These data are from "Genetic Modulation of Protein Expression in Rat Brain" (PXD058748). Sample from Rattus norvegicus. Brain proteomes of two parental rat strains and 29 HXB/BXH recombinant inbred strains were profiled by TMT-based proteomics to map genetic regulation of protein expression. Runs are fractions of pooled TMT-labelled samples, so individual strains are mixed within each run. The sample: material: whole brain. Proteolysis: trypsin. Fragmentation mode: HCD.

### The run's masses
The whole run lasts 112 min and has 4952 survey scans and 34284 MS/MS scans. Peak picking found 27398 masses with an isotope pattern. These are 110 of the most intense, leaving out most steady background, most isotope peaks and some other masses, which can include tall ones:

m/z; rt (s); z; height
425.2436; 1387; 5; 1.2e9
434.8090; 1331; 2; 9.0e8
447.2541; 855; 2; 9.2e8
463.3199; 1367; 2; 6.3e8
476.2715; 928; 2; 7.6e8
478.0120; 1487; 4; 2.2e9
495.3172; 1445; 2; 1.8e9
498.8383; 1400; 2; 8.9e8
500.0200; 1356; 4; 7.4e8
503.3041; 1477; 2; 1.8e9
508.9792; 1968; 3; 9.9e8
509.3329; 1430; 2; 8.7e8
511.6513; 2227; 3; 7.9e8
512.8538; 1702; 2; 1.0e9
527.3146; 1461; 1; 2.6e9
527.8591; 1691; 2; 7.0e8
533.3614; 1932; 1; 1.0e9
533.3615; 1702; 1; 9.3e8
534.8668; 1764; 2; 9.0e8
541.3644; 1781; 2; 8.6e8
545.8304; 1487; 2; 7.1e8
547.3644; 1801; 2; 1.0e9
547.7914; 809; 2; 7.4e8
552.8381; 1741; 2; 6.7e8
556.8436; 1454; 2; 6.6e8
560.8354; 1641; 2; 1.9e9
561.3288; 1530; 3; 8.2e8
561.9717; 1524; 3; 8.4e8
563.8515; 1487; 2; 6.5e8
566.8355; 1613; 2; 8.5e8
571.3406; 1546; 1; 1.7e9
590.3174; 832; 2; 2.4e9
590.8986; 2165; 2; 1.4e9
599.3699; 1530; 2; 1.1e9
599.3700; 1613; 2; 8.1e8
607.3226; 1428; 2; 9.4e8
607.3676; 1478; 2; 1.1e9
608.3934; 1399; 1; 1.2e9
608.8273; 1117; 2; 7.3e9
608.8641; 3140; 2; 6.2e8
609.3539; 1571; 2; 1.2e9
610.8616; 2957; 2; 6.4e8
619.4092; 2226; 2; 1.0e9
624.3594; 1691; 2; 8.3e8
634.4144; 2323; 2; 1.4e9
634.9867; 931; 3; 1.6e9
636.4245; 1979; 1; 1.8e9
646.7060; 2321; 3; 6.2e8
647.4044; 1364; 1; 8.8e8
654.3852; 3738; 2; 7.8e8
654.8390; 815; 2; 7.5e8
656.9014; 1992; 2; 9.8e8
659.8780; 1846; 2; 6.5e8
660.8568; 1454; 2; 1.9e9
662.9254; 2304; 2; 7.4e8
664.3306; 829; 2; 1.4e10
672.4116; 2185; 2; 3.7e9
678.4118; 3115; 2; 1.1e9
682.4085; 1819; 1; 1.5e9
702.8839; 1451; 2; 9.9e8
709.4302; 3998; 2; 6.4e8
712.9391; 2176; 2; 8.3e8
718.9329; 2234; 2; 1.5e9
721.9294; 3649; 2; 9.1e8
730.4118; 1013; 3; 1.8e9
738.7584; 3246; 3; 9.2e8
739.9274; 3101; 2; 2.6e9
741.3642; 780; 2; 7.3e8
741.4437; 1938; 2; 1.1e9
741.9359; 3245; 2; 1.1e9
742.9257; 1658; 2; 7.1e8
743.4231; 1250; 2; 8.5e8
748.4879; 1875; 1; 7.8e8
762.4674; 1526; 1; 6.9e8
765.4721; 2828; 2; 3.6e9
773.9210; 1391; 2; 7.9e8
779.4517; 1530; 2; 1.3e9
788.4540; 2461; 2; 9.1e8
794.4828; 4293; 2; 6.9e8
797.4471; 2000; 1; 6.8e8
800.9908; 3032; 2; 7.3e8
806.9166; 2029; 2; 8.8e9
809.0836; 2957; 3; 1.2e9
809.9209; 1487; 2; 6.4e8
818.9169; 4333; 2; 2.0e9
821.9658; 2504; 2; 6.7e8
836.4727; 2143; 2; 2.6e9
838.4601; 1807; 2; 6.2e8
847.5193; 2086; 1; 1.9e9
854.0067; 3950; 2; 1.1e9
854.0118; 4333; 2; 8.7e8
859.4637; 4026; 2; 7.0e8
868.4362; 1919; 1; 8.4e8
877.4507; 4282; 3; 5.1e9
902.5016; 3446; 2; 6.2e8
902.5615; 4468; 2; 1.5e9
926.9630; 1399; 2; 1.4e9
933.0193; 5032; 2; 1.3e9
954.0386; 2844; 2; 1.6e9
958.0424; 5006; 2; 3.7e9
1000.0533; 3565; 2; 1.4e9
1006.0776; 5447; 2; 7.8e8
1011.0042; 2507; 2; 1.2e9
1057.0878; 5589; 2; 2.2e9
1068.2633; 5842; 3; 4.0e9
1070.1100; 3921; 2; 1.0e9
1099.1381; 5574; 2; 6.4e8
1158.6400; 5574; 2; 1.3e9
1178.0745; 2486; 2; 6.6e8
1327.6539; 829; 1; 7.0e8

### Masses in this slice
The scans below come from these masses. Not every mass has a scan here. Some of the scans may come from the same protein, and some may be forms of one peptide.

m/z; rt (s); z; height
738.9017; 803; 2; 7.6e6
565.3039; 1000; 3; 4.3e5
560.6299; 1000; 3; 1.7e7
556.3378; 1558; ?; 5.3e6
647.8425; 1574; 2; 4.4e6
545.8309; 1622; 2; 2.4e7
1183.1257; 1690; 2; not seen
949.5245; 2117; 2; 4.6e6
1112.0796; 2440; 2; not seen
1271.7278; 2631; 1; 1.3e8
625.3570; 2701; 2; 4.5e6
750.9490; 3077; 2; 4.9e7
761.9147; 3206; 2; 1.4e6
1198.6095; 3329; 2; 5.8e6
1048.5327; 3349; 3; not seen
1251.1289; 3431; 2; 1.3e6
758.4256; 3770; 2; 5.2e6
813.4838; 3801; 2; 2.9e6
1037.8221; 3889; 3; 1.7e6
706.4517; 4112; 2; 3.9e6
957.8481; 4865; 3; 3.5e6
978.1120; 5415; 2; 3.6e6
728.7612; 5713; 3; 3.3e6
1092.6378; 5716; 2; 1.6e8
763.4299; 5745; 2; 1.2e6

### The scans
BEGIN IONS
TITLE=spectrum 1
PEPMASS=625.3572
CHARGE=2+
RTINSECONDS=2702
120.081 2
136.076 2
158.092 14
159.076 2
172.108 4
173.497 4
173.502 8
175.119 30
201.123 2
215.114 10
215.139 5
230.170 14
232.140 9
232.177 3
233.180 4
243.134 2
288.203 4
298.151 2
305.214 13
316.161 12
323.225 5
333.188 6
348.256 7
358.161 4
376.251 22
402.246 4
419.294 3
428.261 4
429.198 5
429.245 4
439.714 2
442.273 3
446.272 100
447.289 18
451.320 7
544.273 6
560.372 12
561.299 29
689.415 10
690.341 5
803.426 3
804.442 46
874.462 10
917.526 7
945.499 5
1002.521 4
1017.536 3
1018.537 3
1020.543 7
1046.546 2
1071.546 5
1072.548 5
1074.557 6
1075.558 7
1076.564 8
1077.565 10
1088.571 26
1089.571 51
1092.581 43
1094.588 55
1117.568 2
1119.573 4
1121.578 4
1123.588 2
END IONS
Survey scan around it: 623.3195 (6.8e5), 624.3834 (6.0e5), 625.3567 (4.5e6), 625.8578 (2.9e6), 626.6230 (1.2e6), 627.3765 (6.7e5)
Top candidate: [TMTpro]-AALEDLTGR (confidence 99%)
From: Kinectin 1 (Ktn1, A0A8I6A4W2)
Explained peaks: 175.119 y1+, 232.140 y2+, 333.188 y3+, 446.272 y4+, 561.299 y5+, 690.341 y6+, 803.426 y7+, 874.462 y8+, 376.251 b1+, 447.289 b2+, 560.372 b3+, 689.415 b4+, 804.442 b5+, 917.526 b6+, 158.092 y1-NH3+, 215.114 y2-NH3+, 316.161 y3-NH3+, 428.261 y4-H2O+, 429.245 y4-NH3+, 544.273 y5-NH3+, 348.256 a1+, 419.294 a2+, 159.076 internal-TG, 215.139 internal-LT, 243.134 internal-LE, 358.161 internal-LED, 429.198 internal-ALED, 305.214 cleaved tag

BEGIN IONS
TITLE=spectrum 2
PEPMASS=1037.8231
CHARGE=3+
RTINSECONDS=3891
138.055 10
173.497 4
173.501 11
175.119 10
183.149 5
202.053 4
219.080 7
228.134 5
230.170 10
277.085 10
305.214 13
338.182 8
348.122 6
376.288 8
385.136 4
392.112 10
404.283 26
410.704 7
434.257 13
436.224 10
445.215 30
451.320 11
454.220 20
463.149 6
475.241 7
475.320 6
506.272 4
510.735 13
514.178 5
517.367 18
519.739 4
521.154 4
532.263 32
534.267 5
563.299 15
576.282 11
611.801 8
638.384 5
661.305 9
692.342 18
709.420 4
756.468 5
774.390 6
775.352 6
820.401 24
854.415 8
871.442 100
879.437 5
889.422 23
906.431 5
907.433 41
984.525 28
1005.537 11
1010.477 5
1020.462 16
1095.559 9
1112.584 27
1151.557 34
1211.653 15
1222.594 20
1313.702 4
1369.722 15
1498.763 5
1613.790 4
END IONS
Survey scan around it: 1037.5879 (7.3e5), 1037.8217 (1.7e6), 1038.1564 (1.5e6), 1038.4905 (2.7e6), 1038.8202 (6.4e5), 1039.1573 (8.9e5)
Top candidate: [TMTpro]-EEEQSMLAM[Oxidation]EDEGTVQLPLEGHYR (confidence 99%)
From: Sodium-driven chloride bicarbonate exchanger (Slc4a10, Q80ZA5)
Explained peaks: 175.119 y1+, 338.182 y2+, 475.241 y3+, 532.263 y4+, 661.305 y5+, 774.390 y6+, 871.442 y7+, 436.224 y7++, 984.525 y8+, 1112.584 y9+, 1211.653 y10+, 1369.722 y12+, 1498.763 y13+, 1613.790 y14+, 434.257 b1+, 563.299 b2+, 692.342 b3+, 820.401 b4+, 907.433 b5+, 1151.557 b7+, 1222.594 b8+, 854.415 y7-NH3+, 1095.559 y9-NH3+, 889.422 b5-H2O+, 1020.462 b6-H2O+, 879.437 a5+, 219.080 internal-SM, 228.134 internal-VQ, 277.085 internal-M[Oxidation]E, 348.122 internal-AM[Oxidation]E, 392.112 internal-M[Oxidation]ED, 463.149 internal-AM[Oxidation]ED, 521.154 internal-M[Oxidation]EDE, 534.267 internal-PLEGH, 305.214 cleaved tag

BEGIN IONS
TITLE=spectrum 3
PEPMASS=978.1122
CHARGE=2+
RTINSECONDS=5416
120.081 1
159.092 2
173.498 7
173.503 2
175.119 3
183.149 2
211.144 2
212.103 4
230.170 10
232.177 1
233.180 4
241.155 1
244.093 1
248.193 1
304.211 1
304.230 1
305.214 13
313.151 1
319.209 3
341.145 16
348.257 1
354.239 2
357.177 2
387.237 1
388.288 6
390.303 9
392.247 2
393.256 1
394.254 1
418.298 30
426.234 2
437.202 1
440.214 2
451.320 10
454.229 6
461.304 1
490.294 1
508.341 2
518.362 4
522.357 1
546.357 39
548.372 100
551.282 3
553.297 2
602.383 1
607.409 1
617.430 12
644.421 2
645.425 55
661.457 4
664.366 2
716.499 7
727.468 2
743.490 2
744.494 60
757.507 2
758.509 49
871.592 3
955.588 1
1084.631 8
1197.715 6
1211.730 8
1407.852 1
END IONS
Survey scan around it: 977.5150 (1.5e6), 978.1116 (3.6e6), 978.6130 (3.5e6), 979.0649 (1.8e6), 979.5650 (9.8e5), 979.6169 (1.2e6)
Top candidate: [TMTpro]-LQVVPNEIPLPK[TMTpro] (confidence 99%)
From: Protocadherin Fat 2 (Fat2, O88277)
Explained peaks: 451.320 y1+, 548.372 y2+, 661.457 y3+, 758.509 y4+, 871.592 y5+, 1211.730 y8+, 418.298 b1+, 546.357 b2+, 645.425 b3+, 744.494 b4+, 955.588 b6+, 1084.631 b7+, 1197.715 b8+, 1407.852 b10+, 727.468 b4-NH3+, 390.303 a1+, 518.362 a2+, 617.430 a3+, 716.499 a4+, 183.149 internal-IP-CO, 211.144 internal-IP, 212.103 internal-PN, 244.093 internal-NE, 341.145 internal-PNE, 357.177 internal-NEI, 440.214 internal-VPNE, 454.229 internal-PNEI, 551.282 internal-PNEIP, 664.366 internal-PNEIPL, 305.214 cleaved tag

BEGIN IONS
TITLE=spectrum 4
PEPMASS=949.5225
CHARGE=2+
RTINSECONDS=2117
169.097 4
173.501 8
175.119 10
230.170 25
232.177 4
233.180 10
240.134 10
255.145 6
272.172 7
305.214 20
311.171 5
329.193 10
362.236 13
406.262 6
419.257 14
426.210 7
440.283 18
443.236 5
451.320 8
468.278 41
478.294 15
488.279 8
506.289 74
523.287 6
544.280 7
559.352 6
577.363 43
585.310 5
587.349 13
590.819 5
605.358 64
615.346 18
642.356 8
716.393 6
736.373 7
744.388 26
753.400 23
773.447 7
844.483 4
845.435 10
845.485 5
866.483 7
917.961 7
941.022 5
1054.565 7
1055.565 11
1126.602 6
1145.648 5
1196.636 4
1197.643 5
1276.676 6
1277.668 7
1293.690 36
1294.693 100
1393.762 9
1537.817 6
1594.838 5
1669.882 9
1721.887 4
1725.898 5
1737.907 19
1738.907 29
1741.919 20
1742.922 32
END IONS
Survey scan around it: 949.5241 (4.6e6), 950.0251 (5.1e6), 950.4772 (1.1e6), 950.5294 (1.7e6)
Top candidate: [TMTpro]-GGSVPAASTLPAAANGPR (confidence 99%)
From: Ras-related protein Rab-26 (Rab26, P51156)
Explained peaks: 175.119 y1+, 272.172 y2+, 329.193 y3+, 443.236 y4+, 585.310 y6+, 753.400 y8+, 866.483 y9+, 1054.565 y11+, 1196.636 y13+, 1293.690 y14+, 362.236 b1+, 419.257 b2+, 506.289 b3+, 605.358 b4+, 773.447 b6+, 844.483 b7+, 1145.648 b10+, 255.145 y2-NH3+, 426.210 y4-NH3+, 736.373 y8-NH3+, 488.279 b3-H2O+, 587.349 b4-H2O+, 478.294 a3+, 577.363 a4+, 240.134 internal-PAA, 311.171 internal-PAAA, 305.214 cleaved tag, 1197.643 y13+ M+1

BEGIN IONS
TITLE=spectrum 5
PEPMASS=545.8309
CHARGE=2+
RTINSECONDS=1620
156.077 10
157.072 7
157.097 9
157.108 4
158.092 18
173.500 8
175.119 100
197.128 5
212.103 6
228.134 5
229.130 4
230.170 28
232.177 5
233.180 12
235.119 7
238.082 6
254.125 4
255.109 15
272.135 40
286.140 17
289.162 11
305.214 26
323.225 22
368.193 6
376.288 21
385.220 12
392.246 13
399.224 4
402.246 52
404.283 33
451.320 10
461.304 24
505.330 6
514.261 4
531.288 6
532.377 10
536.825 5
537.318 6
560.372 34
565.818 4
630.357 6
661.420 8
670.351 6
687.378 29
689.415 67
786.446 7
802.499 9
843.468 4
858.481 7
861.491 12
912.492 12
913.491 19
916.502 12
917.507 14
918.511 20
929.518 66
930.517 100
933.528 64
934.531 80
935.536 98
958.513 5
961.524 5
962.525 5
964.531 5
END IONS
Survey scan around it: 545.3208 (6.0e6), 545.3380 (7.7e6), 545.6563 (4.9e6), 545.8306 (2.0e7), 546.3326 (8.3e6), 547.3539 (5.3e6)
Top candidate: [TMTpro]-VGVEINR (confidence 99%)
From: SEC23-interacting protein (Sec23ip, G3V8Q8)
Explained peaks: 175.119 y1+, 289.162 y2+, 402.246 y3+, 531.288 y4+, 630.357 y5+, 687.378 y6+, 404.283 b1+, 461.304 b2+, 560.372 b3+, 689.415 b4+, 802.499 b5+, 157.108 y1-H2O+, 158.092 y1-NH3+, 272.135 y2-NH3+, 385.220 y3-NH3+, 514.261 y4-NH3+, 670.351 y6-NH3+, 376.288 a1+, 532.377 a3+, 661.420 a4+, 536.825 precursor-H2O++, 537.318 precursor-NH3++, 286.140 internal-GVE, 399.224 internal-GVEI, 305.214 cleaved tag

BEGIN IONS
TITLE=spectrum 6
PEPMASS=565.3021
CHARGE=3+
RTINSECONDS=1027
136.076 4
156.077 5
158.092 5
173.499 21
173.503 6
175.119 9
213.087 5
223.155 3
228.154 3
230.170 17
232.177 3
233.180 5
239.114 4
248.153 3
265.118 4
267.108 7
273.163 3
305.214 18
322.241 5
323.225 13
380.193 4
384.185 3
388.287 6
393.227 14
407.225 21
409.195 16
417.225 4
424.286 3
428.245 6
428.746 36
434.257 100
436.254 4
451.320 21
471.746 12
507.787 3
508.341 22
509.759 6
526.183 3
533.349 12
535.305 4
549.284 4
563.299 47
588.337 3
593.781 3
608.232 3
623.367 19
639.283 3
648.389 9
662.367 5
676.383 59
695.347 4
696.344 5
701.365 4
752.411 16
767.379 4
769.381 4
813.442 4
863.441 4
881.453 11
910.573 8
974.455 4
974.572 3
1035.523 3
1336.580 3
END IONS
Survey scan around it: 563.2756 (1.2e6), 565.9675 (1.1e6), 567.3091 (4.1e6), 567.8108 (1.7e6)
Top candidate: [TMTpro]-EELHEEDGK[TMTpro] (confidence 99%)
From: High mobility group nucleosome-binding domain-containing protein 5 (Hmgn5, B4F777)
Explained peaks: 451.320 y1+, 508.341 y2+, 623.367 y3+, 752.411 y4+, 881.453 y5+, 509.759 y6++, 434.257 b1+, 563.299 b2+, 676.383 b3+, 813.442 b4+, 407.225 b4++, 471.746 b5++, 593.781 b7++, 863.441 y5-H2O+, 535.305 a2+, 648.389 a3+, 239.114 internal-HE-CO, 267.108 internal-HE, 380.193 internal-ELH, 305.214 cleaved tag

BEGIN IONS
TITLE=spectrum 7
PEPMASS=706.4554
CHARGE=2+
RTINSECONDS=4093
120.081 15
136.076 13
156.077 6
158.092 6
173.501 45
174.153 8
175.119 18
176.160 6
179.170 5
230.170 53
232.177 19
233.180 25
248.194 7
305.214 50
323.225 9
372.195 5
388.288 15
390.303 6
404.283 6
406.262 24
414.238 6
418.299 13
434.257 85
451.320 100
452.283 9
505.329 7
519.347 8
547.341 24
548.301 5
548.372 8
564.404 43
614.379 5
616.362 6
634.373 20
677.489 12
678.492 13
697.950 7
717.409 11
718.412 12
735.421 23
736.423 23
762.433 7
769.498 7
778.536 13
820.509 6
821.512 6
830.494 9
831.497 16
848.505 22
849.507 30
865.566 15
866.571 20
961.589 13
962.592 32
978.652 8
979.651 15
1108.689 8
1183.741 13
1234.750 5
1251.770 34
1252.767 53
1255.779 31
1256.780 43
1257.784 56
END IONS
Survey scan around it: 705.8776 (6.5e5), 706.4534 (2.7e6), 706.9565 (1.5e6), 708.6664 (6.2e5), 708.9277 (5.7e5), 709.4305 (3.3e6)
Top candidate: [TMTpro]-ELSTLLK[TMTpro] (confidence 80%); [TMTpro]-EISTLLK[TMTpro] (confidence 20%)
From: Arf-GAP with SH3 domain, ANK repeat and PH domain-containing protein 1 (Asap1, Q1AAU6)
Explained peaks, assuming the first: 451.320 y1+, 564.404 y2+, 677.489 y3+, 778.536 y4+, 865.566 y5+, 978.652 y6+, 434.257 b1+, 547.341 b2+, 634.373 b3+, 735.421 b4+, 848.505 b5+, 961.589 b6+, 616.362 b3-H2O+, 717.409 b4-H2O+, 830.494 b5-H2O+, 406.262 a1+, 519.347 a2+, 820.509 a5+, 305.214 cleaved tag, 821.512 a5+ M+1

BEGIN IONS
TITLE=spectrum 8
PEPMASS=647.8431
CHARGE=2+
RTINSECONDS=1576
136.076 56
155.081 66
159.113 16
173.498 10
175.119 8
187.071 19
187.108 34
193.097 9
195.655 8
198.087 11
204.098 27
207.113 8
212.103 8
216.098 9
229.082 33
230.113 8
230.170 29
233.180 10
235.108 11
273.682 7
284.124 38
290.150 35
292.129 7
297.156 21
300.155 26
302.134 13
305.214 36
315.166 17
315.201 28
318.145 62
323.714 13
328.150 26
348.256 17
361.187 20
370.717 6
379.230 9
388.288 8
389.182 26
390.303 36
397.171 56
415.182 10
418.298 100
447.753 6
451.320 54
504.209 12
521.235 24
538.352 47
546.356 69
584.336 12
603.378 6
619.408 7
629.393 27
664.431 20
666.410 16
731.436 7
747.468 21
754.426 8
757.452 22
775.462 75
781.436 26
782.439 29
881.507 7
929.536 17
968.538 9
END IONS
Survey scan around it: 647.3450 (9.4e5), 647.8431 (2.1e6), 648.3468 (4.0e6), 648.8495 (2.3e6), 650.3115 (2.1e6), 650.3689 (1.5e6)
Top candidate: [Acetyl]-ADVSVDQSK[TMTpro] (confidence 99%)
From: Coiled-coil domain-containing protein 50 (Ccdc50, Q810U0)
Explained peaks: 451.320 y1+, 538.352 y2+, 666.410 y3+, 781.436 y4+, 229.082 b2+, 328.150 b3+, 415.182 b4+, 397.171 b4-H2O+, 300.155 a3+, 305.214 cleaved tag

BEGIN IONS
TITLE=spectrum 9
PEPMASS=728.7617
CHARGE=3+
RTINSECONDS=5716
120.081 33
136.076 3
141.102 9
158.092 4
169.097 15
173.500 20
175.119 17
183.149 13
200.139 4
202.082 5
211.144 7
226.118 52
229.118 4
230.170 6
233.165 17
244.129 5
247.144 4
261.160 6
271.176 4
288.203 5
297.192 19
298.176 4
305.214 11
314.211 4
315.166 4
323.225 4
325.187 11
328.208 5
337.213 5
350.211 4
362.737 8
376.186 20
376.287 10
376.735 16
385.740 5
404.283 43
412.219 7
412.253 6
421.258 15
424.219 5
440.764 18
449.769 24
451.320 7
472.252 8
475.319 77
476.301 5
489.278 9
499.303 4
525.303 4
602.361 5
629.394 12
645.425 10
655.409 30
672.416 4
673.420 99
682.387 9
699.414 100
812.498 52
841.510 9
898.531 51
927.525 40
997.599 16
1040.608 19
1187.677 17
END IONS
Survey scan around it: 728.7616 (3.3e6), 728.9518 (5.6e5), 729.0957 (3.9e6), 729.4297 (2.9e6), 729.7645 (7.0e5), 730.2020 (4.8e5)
Top candidate: [TMTpro]-VAPTPAGVFIDIPISNIR (confidence 99%)
From: Dihydrolipoyllysine-residue acetyltransferase component of pyruvate dehydrogenase complex, mitochondrial (Dlat, P08461)
Explained peaks: 175.119 y1+, 288.203 y2+, 489.278 y4+, 602.361 y5+, 699.414 y6+, 350.211 y6++, 812.498 y7+, 927.525 y8+, 1040.608 y9+, 1187.677 y10+, 404.283 b1+, 475.319 b2+, 673.420 b4+, 841.510 b6+, 898.531 b7+, 997.599 b8+, 158.092 y1-NH3+, 271.176 y2-NH3+, 472.252 y4-NH3+, 682.387 y6-NH3+, 655.409 b4-H2O+, 376.287 a1+, 645.425 a4+, 141.102 internal-AP-CO, 169.097 internal-AP, 183.149 internal-IP-CO, 202.082 internal-SN, 211.144 internal-IP, 226.118 internal-PAG, 229.118 internal-ID, 233.165 internal-FI-CO, 247.144 internal-VF, 261.160 internal-FI, 298.176 internal-PIS, 315.166 internal-ISN, 325.187 internal-PAGV, 376.186 internal-FID, 412.219 internal-PISN, 424.219 internal-PTPAG, 525.303 internal-PISNI, 120.081 imm. F, 305.214 cleaved tag

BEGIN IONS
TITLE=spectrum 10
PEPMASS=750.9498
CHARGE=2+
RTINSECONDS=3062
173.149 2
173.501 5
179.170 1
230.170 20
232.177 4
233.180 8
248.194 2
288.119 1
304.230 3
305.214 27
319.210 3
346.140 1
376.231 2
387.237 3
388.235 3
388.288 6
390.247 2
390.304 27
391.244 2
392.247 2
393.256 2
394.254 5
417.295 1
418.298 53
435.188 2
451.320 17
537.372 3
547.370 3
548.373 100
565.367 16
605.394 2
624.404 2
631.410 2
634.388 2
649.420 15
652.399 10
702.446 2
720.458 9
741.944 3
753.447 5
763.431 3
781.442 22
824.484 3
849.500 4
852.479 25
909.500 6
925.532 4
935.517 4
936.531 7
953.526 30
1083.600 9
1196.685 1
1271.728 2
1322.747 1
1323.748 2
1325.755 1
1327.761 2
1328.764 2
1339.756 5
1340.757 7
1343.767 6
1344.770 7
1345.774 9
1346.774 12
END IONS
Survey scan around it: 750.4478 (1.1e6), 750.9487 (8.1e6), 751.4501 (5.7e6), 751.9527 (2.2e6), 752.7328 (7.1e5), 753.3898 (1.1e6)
Top candidate: [TMTpro]-IFSEATPK[TMTpro] (confidence 99%)
From: NAD-dependent protein deacetylase sirtuin-2 (Sirt2, Q5RJQ4)
Explained peaks: 451.320 y1+, 548.373 y2+, 649.420 y3+, 720.458 y4+, 849.500 y5+, 936.531 y6+, 1083.600 y7+, 418.298 b1+, 565.367 b2+, 652.399 b3+, 781.442 b4+, 852.479 b5+, 953.526 b6+, 631.410 y3-H2O+, 702.446 y4-H2O+, 634.388 b3-H2O+, 763.431 b4-H2O+, 935.517 b6-H2O+, 390.304 a1+, 537.372 a2+, 624.404 a3+, 753.447 a4+, 824.484 a5+, 925.532 a6+, 741.944 precursor-H2O++, 288.119 internal-SEA, 435.188 internal-FSEA, 305.214 cleaved tag

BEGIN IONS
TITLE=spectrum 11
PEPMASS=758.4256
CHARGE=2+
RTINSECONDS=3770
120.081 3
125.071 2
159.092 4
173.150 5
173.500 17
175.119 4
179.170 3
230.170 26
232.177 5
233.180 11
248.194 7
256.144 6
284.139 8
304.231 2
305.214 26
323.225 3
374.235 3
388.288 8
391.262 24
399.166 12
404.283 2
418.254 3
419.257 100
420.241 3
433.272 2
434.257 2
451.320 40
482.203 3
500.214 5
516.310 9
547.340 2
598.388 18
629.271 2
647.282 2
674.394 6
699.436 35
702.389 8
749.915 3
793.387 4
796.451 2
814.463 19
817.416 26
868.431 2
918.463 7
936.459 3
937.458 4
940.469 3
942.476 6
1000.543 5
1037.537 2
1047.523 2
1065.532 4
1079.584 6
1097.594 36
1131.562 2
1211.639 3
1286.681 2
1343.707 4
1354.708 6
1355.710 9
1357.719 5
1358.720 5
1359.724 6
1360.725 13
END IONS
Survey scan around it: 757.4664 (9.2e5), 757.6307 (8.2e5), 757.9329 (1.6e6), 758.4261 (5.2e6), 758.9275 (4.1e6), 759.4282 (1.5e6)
Top candidate: [TMTpro]-NPWDTFK[TMTpro] (confidence 99%)
From: Adhesion G protein-coupled receptor B3 (Adgrb3, D4A831)
Explained peaks: 451.320 y1+, 598.388 y2+, 699.436 y3+, 814.463 y4+, 1000.543 y5+, 1097.594 y6+, 419.257 b1+, 516.310 b2+, 702.389 b3+, 817.416 b4+, 918.463 b5+, 1065.532 b6+, 796.451 y4-H2O+, 1079.584 y6-H2O+, 1047.523 b6-H2O+, 391.262 a1+, 674.394 a3+, 1037.537 a6+, 749.915 precursor-NH3++, 256.144 internal-PW-CO, 284.139 internal-PW, 399.166 internal-PWD, 500.214 internal-PWDT, 647.282 internal-PWDTF, 120.081 imm. F, 159.092 imm. W, 305.214 cleaved tag

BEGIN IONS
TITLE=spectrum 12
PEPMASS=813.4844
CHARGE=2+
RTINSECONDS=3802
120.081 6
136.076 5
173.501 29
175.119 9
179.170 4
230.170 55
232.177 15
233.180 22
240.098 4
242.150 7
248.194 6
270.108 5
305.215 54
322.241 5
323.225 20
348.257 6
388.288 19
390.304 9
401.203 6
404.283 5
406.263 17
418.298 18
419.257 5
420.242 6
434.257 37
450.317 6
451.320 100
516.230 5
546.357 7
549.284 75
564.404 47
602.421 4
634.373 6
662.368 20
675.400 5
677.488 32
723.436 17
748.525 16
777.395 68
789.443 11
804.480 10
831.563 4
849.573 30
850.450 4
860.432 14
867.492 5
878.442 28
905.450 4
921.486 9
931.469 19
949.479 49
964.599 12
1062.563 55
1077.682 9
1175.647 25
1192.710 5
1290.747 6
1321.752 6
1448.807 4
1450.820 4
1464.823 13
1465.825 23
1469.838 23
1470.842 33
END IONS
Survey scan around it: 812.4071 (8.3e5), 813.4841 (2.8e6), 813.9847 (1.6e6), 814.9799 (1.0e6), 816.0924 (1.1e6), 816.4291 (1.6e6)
Top candidate: [TMTpro]-EDIDTALLK[TMTpro] (confidence 99%)
From: Transforming growth factor, beta receptor associated protein 1 (Tgfbrap1, A0A0G2JV19)
Explained peaks: 451.320 y1+, 564.404 y2+, 677.488 y3+, 748.525 y4+, 849.573 y5+, 964.599 y6+, 1077.682 y7+, 1192.710 y8+, 434.257 b1+, 549.284 b2+, 662.368 b3+, 777.395 b4+, 878.442 b5+, 949.479 b6+, 1062.563 b7+, 1175.647 b8+, 831.563 y5-H2O+, 860.432 b5-H2O+, 931.469 b6-H2O+, 406.263 a1+, 634.373 a3+, 850.450 a5+, 921.486 a6+, 804.480 precursor-H2O++, 401.203 internal-IDTA, 305.215 cleaved tag

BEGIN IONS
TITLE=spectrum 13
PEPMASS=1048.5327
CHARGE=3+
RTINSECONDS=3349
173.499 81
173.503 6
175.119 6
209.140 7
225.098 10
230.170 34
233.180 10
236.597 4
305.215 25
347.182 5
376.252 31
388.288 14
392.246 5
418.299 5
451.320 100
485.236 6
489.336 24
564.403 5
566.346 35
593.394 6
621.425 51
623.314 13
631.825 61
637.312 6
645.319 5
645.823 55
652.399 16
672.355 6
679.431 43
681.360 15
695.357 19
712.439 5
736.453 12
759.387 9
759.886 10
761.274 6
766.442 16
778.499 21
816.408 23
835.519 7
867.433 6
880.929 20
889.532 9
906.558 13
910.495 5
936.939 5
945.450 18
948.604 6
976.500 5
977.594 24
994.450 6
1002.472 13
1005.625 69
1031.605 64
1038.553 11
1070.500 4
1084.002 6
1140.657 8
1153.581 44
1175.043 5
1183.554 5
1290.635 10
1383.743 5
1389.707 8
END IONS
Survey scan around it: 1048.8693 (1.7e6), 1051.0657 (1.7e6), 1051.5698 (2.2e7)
Top candidate: [TMTpro]-AIYNSGQDHVQNEENYAQVLDK[TMTpro] (confidence 99%)
From: Arf-GAP with SH3 domain, ANK repeat and PH domain-containing protein 1 (Asap1, Q1AAU6)
Explained peaks: 451.320 y1+, 566.346 y2+, 679.431 y3+, 778.499 y4+, 906.558 y5+, 977.594 y6+, 1140.657 y7+, 1383.743 y9+, 376.252 b1+, 489.336 b2+, 652.399 b3+, 766.442 b4+, 910.495 b6+, 1038.553 b7+, 1153.581 b8+, 1290.635 b9+, 645.823 b9++, 1389.707 b10+, 695.357 b10++, 759.387 b11++, 816.408 b12++, 880.929 b13++, 945.450 b14++, 1002.472 b15++, 1084.002 b16++, 1183.554 b18++, 889.532 y5-NH3+, 637.312 b9-NH3++, 936.939 b14-NH3++, 1175.043 b18-NH3++, 305.215 cleaved tag, 759.886 b11++ M+1

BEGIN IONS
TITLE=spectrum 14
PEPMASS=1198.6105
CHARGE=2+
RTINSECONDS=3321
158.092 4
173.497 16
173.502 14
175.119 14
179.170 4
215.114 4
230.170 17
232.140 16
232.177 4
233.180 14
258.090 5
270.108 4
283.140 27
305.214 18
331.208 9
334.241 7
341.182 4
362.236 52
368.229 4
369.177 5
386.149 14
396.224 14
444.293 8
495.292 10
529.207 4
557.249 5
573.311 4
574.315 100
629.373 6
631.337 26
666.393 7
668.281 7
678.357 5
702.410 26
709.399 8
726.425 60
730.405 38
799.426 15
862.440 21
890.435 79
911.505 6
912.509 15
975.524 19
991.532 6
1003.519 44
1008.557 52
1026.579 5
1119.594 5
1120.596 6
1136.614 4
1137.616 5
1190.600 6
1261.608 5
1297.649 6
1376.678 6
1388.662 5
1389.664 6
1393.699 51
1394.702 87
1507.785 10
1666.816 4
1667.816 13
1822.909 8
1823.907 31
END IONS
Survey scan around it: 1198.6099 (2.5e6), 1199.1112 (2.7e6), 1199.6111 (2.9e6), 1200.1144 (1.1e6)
Top candidate: [TMTpro]-GPDGVC[Carbamidomethyl]IPC[Carbamidomethyl]QPGQPGQLVGR (confidence 99%)
From: Arachidonate--CoA ligase (Slc27a4, A6JTS4)
Explained peaks: 175.119 y1+, 232.140 y2+, 331.208 y3+, 444.293 y4+, 629.373 y6+, 726.425 y7+, 911.505 y9+, 1008.557 y10+, 1136.614 y11+, 1393.699 y13+, 1666.816 y15+, 1822.909 y17+, 362.236 b1+, 574.315 b3+, 631.337 b4+, 730.405 b5+, 890.435 b6+, 1003.519 b7+, 1388.662 b10+, 158.092 y1-NH3+, 215.114 y2-NH3+, 709.399 y7-NH3+, 991.532 y10-NH3+, 1119.594 y11-NH3+, 1376.678 y13-NH3+, 334.241 a1+, 702.410 a5+, 862.440 a6+, 975.524 a7+, 258.090 internal-PC[Carbamidomethyl], 270.108 internal-PDG, 283.140 internal-QPG, 369.177 internal-PDGV, 386.149 internal-PC[Carbamidomethyl]Q, 396.224 internal-PGQL, 495.292 internal-PGQLV, 529.207 internal-PDGVC[Carbamidomethyl], 668.281 internal-PC[Carbamidomethyl]QPGQ, 305.214 cleaved tag, 1120.596 y11-NH3+ M+1, 1137.616 y11+ M+1, 1389.664 b10+ M+1

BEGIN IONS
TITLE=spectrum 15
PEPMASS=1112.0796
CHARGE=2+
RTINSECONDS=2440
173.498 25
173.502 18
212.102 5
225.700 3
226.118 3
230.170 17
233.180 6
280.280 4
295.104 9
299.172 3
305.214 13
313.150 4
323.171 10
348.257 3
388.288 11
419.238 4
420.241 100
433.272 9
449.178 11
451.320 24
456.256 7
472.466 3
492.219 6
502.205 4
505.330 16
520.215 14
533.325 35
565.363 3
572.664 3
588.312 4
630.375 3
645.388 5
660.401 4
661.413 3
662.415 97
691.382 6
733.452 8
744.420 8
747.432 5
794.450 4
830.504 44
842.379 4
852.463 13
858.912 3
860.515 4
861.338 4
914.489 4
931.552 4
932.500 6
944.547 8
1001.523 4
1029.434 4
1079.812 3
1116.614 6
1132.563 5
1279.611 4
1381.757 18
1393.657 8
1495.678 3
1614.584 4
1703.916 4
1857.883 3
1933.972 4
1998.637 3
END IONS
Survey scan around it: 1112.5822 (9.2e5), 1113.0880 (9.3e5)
Top candidate: [TMTpro]-DIPNTSSMENPAPNK[TMTpro] (confidence 99%)
From: Adhesion G protein-coupled receptor B3 (Adgrb3, D4A831)
Explained peaks: 451.320 y1+, 565.363 y2+, 662.415 y3+, 733.452 y4+, 830.504 y5+, 944.547 y6+, 420.241 b1+, 533.325 b2+, 630.375 b3+, 744.420 b4+, 932.500 b6+, 1279.611 b9+, 1393.657 b10+, 645.388 y3-NH3+, 914.489 b6-H2O+, 1001.523 b7-H2O+, 1132.563 b8-H2O+, 505.330 a2+, 212.102 internal-PN, 313.150 internal-PNT, 305.214 cleaved tag

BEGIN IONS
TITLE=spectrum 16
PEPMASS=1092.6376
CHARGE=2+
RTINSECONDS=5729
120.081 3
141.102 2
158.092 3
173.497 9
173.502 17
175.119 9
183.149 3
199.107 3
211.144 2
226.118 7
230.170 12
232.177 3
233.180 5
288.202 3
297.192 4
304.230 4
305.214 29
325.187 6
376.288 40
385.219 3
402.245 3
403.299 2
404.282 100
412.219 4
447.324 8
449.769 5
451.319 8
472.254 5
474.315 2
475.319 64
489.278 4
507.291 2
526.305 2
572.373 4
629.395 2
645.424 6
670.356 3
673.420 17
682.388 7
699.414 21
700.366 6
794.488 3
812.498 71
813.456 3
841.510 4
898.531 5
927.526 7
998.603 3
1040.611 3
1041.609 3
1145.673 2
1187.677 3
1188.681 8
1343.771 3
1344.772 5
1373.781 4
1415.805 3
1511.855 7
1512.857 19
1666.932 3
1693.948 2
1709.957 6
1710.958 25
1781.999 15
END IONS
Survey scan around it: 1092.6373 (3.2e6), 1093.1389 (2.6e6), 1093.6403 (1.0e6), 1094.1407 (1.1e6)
The same neutral mass as scan 9, at another charge and at about the same time. Shared peaks include that scan's y1+, y2+, y4+, y6+, y7+, y8+, y9+ and y10+.
Top candidate: [TMTpro]-VAPTPAGVFIDIPISNIR (confidence 99%)
From: Dihydrolipoyllysine-residue acetyltransferase component of pyruvate dehydrogenase complex, mitochondrial (Dlat, P08461)
Explained peaks: 175.119 y1+, 288.202 y2+, 402.245 y3+, 489.278 y4+, 699.414 y6+, 812.498 y7+, 927.526 y8+, 1040.611 y9+, 1187.677 y10+, 1343.771 y12+, 1511.855 y14+, 1709.957 y16+, 404.282 b1+, 475.319 b2+, 572.373 b3+, 673.420 b4+, 841.510 b6+, 898.531 b7+, 158.092 y1-NH3+, 385.219 y3-NH3+, 472.254 y4-NH3+, 682.388 y6-NH3+, 794.488 y7-H2O+, 376.288 a1+, 447.324 a2+, 645.424 a4+, 183.149 internal-IP-CO, 199.107 internal-PT, 211.144 internal-IP, 226.118 internal-PAG, 325.187 internal-PAGV, 412.219 internal-PISN, 120.081 imm. F, 305.214 cleaved tag, 1041.609 y9+ M+1, 1344.772 y12+ M+1

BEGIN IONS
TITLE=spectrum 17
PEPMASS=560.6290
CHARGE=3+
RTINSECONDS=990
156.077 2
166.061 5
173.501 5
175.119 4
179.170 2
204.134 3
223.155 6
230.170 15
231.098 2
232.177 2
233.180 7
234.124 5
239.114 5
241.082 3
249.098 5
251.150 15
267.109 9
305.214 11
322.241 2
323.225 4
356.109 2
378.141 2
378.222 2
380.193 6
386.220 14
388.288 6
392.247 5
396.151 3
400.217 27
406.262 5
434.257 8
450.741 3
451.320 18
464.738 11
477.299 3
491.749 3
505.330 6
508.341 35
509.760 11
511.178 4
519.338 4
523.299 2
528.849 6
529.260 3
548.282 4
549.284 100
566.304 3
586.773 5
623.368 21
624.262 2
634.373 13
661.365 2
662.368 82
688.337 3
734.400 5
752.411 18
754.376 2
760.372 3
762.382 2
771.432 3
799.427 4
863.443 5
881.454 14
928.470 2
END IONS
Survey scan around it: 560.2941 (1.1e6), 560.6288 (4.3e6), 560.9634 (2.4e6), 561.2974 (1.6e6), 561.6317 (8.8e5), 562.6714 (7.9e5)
Top candidate: [TMTpro]-EDLHEEDGK[TMTpro] (confidence 99%)
From: High mobility group nucleosome-binding domain-containing protein 5 (Hmgn5, B4F777)
Explained peaks: 451.320 y1+, 508.341 y2+, 623.368 y3+, 752.411 y4+, 881.454 y5+, 509.760 y6++, 566.304 y7++, 434.257 b1+, 549.284 b2+, 662.368 b3+, 799.427 b4+, 400.217 b4++, 928.470 b5+, 464.738 b5++, 529.260 b6++, 586.773 b7++, 734.400 y4-H2O+, 863.443 y5-H2O+, 406.262 a1+, 634.373 a3+, 771.432 a4+, 223.155 internal-LH-CO, 239.114 internal-HE-CO, 249.098 internal-HE-H2O, 251.150 internal-LH, 267.109 internal-HE, 378.141 internal-HEE-H2O, 380.193 internal-LHE, 396.151 internal-HEE, 511.178 internal-HEED, 305.214 cleaved tag

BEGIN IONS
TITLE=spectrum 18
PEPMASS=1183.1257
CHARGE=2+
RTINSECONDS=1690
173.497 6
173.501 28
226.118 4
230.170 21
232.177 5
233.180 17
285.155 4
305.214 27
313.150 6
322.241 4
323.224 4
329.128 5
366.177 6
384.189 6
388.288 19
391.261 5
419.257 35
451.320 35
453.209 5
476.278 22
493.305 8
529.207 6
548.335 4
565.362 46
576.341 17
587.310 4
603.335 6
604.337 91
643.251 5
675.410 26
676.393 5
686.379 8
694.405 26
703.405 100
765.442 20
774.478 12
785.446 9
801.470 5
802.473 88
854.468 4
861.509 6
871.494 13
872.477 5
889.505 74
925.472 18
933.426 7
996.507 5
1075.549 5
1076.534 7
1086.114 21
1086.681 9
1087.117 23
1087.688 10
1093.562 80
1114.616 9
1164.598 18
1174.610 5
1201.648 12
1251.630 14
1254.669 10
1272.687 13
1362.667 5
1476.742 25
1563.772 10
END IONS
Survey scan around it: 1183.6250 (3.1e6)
Top candidate: [TMTpro]-NGQVVSPQSAPAC[Carbamidomethyl]AENK[TMTpro] (confidence 99%)
From: Sodium-driven chloride bicarbonate exchanger (Slc4a10, Q80ZA5)
Explained peaks: 451.320 y1+, 565.362 y2+, 694.405 y3+, 765.442 y4+, 925.472 y5+, 996.507 y6+, 1093.562 y7+, 1164.598 y8+, 1251.630 y9+, 1476.742 y11+, 1563.772 y12+, 419.257 b1+, 476.278 b2+, 604.337 b3+, 703.405 b4+, 802.473 b5+, 889.505 b6+, 1114.616 b8+, 1201.648 b9+, 1272.687 b10+, 548.335 y2-NH3+, 676.393 y3-H2O+, 1075.549 y7-H2O+, 1076.534 y7-NH3+, 1362.667 y10-NH3+, 587.310 b3-NH3+, 686.379 b4-NH3+, 785.446 b5-NH3+, 871.494 b6-H2O+, 872.477 b6-NH3+, 1254.669 b10-H2O+, 391.261 a1+, 576.341 a3+, 675.410 a4+, 774.478 a5+, 861.509 a6+, 1174.610 precursor-NH3++, 226.118 internal-PQ, 285.155 internal-GQV, 313.150 internal-SPQ, 329.128 internal-PAC[Carbamidomethyl], 384.189 internal-PQSA, 529.207 internal-PAC[Carbamidomethyl]AE, 643.251 internal-PAC[Carbamidomethyl]AEN, 305.214 cleaved tag

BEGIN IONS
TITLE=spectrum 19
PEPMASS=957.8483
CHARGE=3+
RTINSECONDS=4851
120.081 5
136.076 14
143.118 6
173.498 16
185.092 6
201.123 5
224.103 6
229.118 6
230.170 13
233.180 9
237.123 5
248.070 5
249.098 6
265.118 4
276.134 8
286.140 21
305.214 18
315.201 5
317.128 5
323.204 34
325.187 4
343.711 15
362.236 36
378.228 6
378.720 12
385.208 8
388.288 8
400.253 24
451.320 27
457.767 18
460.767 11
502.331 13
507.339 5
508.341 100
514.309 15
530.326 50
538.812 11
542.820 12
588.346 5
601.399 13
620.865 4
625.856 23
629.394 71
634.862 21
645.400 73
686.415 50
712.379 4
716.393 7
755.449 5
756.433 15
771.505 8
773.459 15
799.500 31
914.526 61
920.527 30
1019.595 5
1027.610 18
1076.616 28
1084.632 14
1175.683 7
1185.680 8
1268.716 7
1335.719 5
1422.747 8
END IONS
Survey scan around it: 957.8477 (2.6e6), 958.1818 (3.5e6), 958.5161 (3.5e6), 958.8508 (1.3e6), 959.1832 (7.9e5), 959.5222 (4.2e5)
Top candidate: [TMTpro]-GPAVGIDLGTTYSC[Carbamidomethyl]VGVFQHGK[TMTpro] (confidence 99%)
From: Heat shock cognate 71 kDa protein (Hspa8, P63018)
Explained peaks: 451.320 y1+, 508.341 y2+, 645.400 y3+, 323.204 y3++, 773.459 y4+, 920.527 y5+, 460.767 y5++, 1019.595 y6+, 1076.616 y7+, 538.812 y7++, 1175.683 y8+, 588.346 y8++, 1335.719 y9+, 1422.747 y10+, 362.236 b1+, 530.326 b3+, 629.394 b4+, 686.415 b5+, 799.500 b6+, 914.526 b7+, 1027.610 b8+, 1084.632 b9+, 1185.680 b10+, 755.449 y4-H2O+, 756.433 y4-NH3+, 378.720 y4-NH3++, 1268.716 b11-H2O+, 502.331 a3+, 601.399 a4+, 771.505 a6+, 201.123 internal-ID-CO, 229.118 internal-ID, 237.123 internal-TY-CO, 248.070 internal-SC[Carbamidomethyl], 265.118 internal-TY, 276.134 internal-FQ, 286.140 internal-GID, 317.128 internal-C[Carbamidomethyl]VG, 325.187 internal-PAVG, 385.208 internal-VGID, 120.081 imm. F, 136.076 imm. Y, 305.214 cleaved tag

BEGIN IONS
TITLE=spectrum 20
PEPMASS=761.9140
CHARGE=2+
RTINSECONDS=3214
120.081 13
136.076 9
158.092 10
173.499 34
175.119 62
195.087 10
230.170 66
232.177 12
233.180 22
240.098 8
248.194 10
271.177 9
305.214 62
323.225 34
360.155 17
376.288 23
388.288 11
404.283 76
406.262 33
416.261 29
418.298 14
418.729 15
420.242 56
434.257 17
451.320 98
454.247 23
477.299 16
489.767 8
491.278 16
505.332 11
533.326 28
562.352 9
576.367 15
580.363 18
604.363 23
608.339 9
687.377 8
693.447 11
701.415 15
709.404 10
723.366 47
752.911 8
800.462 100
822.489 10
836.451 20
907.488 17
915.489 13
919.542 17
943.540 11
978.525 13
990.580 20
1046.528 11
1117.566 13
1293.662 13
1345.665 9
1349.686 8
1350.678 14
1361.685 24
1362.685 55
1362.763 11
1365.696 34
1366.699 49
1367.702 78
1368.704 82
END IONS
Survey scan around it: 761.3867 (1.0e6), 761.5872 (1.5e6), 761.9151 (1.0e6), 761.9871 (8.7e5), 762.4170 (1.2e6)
Top candidate: [TMTpro]-TAMDLAAEQLR (confidence 99%)
From: SET binding factor 2 (Sbf2, A0A8I6A009)
Explained peaks: 175.119 y1+, 416.261 y3+, 687.377 y6+, 800.462 y7+, 915.489 y8+, 1046.528 y9+, 1117.566 y10+, 406.262 b1+, 477.299 b2+, 608.339 b3+, 723.366 b4+, 836.451 b5+, 907.488 b6+, 978.525 b7+, 158.092 y1-NH3+, 271.177 y2-NH3+, 752.911 precursor-H2O++, 305.214 cleaved tag

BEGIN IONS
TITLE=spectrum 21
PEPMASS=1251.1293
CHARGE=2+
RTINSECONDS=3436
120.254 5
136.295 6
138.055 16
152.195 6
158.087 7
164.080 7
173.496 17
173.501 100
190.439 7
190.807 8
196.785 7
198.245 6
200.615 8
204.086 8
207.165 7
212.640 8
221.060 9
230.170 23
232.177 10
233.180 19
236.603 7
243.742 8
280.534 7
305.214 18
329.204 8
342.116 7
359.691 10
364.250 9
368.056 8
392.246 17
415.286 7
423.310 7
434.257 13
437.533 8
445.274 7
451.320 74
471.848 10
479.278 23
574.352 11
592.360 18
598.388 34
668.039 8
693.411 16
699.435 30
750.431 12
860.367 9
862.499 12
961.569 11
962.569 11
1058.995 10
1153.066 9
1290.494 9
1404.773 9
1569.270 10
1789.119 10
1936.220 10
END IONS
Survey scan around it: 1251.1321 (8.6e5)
Top candidate: [TMTpro]-SSLTGSETDNEDVYTFK[TMTpro] (confidence 99%)
From: GRB2-associated-binding protein 2 (Gab2, Q9EQH1)
Explained peaks: 451.320 y1+, 598.388 y2+, 699.435 y3+, 862.499 y4+, 961.569 y5+, 392.246 b1+, 479.278 b2+, 592.360 b3+, 693.411 b4+, 750.431 b5+, 574.352 b3-H2O+, 364.250 a1+, 305.214 cleaved tag, 962.569 y5+ M+1

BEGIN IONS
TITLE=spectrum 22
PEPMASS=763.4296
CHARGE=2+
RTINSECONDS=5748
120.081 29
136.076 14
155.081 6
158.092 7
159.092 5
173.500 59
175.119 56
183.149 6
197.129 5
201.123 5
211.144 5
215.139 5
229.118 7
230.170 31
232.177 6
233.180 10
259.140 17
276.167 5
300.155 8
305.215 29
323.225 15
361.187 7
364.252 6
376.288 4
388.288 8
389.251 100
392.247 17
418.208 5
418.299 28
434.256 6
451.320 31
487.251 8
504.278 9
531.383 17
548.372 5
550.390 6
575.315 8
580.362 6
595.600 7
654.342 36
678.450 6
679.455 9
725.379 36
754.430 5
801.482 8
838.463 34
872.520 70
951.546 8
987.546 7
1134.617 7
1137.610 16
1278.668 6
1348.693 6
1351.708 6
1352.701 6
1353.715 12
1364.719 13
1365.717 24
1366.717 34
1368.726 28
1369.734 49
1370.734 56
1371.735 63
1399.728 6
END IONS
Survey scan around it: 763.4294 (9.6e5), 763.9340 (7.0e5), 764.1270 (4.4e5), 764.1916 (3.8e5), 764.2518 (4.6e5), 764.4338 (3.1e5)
Top candidate: [TMTpro]-SFDALLADLTR (confidence 99%)
From: Neuronal migration protein doublecortin (Dcx, Q9ESI7)
Explained peaks: 175.119 y1+, 276.167 y2+, 389.251 y3+, 504.278 y4+, 575.315 y5+, 801.482 y7+, 872.520 y8+, 987.546 y9+, 1134.617 y10+, 392.247 b1+, 654.342 b3+, 725.379 b4+, 838.463 b5+, 951.546 b6+, 1137.610 b8+, 158.092 y1-NH3+, 259.140 y2-NH3+, 487.251 y4-NH3+, 364.252 a1+, 754.430 precursor-H2O++, 197.129 internal-LT-H2O, 201.123 internal-DL-CO, 215.139 internal-LT, 229.118 internal-DL, 300.155 internal-DAL, 120.081 imm. F, 305.215 cleaved tag

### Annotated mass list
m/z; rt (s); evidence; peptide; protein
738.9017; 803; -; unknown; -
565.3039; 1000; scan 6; [TMTpro]-EELHEEDGK[TMTpro]; Hmgn5
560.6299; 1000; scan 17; [TMTpro]-EDLHEEDGK[TMTpro]; Hmgn5
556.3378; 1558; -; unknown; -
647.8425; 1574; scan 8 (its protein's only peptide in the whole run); [Acetyl]-ADVSVDQSK[TMTpro]; Ccdc50 (rests on one peptide)
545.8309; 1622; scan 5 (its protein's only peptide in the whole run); [TMTpro]-VGVEINR; Sec23ip (rests on one peptide)
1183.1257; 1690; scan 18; [TMTpro]-NGQVVSPQSAPAC[Carbamidomethyl]AENK[TMTpro]; Slc4a10
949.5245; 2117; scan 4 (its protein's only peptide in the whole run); [TMTpro]-GGSVPAASTLPAAANGPR; Rab26 (rests on one peptide)
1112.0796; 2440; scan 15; [TMTpro]-DIPNTSSMENPAPNK[TMTpro]; Adgrb3
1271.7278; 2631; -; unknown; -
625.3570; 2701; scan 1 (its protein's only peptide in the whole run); [TMTpro]-AALEDLTGR; Ktn1 (rests on one peptide)
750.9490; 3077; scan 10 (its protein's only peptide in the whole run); [TMTpro]-IFSEATPK[TMTpro]; Sirt2 (rests on one peptide)
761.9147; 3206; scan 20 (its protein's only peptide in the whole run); [TMTpro]-TAMDLAAEQLR; Sbf2 (rests on one peptide)
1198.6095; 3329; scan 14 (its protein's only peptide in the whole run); [TMTpro]-GPDGVC[Carbamidomethyl]IPC[Carbamidomethyl]QPGQPGQLVGR; Slc27a4 (rests on one peptide)
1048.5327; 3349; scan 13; [TMTpro]-AIYNSGQDHVQNEENYAQVLDK[TMTpro]; Asap1
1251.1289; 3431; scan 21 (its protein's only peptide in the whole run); [TMTpro]-SSLTGSETDNEDVYTFK[TMTpro]; Gab2 (rests on one peptide)
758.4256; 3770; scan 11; [TMTpro]-NPWDTFK[TMTpro]; Adgrb3
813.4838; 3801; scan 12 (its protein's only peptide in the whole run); [TMTpro]-EDIDTALLK[TMTpro]; Tgfbrap1 (rests on one peptide)
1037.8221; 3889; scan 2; [TMTpro]-EEEQSMLAM[Oxidation]EDEGTVQLPLEGHYR; Slc4a10
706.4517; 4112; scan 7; [TMTpro]-ELSTLLK[TMTpro] (I or L uncertain); Asap1
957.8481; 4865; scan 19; [TMTpro]-GPAVGIDLGTTYSC[Carbamidomethyl]VGVFQHGK[TMTpro]; Hspa8
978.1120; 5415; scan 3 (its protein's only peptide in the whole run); [TMTpro]-LQVVPNEIPLPK[TMTpro]; Fat2 (rests on one peptide)
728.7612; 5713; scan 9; [TMTpro]-VAPTPAGVFIDIPISNIR; Dlat
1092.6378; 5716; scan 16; [TMTpro]-VAPTPAGVFIDIPISNIR; Dlat
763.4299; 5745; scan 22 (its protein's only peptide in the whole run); [TMTpro]-SFDALLADLTR; Dcx (rests on one peptide)

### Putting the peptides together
- Scans 2 and 18: 2 peptides of Sodium-driven chloride bicarbonate exchanger (Slc4a10, Q80ZA5). These scans cover residues 255-271 and 1052-1075 of its 1117 residues.
- Scans 6 and 17: 2 peptides of High mobility group nucleosome-binding domain-containing protein 5 (Hmgn5, B4F777). These scans cover residues 244-261 of its 429 residues.
- Scans 7 and 13: 2 peptides of Arf-GAP with SH3 domain, ANK repeat and PH domain-containing protein 1 (Asap1, Q1AAU6). These scans cover residues 80-101 and 127-133 of its 1144 residues.
- Scans 11 and 15: 2 peptides of Adhesion G protein-coupled receptor B3 (Adgrb3, D4A831). These scans cover residues 1453-1474 of its 1522 residues.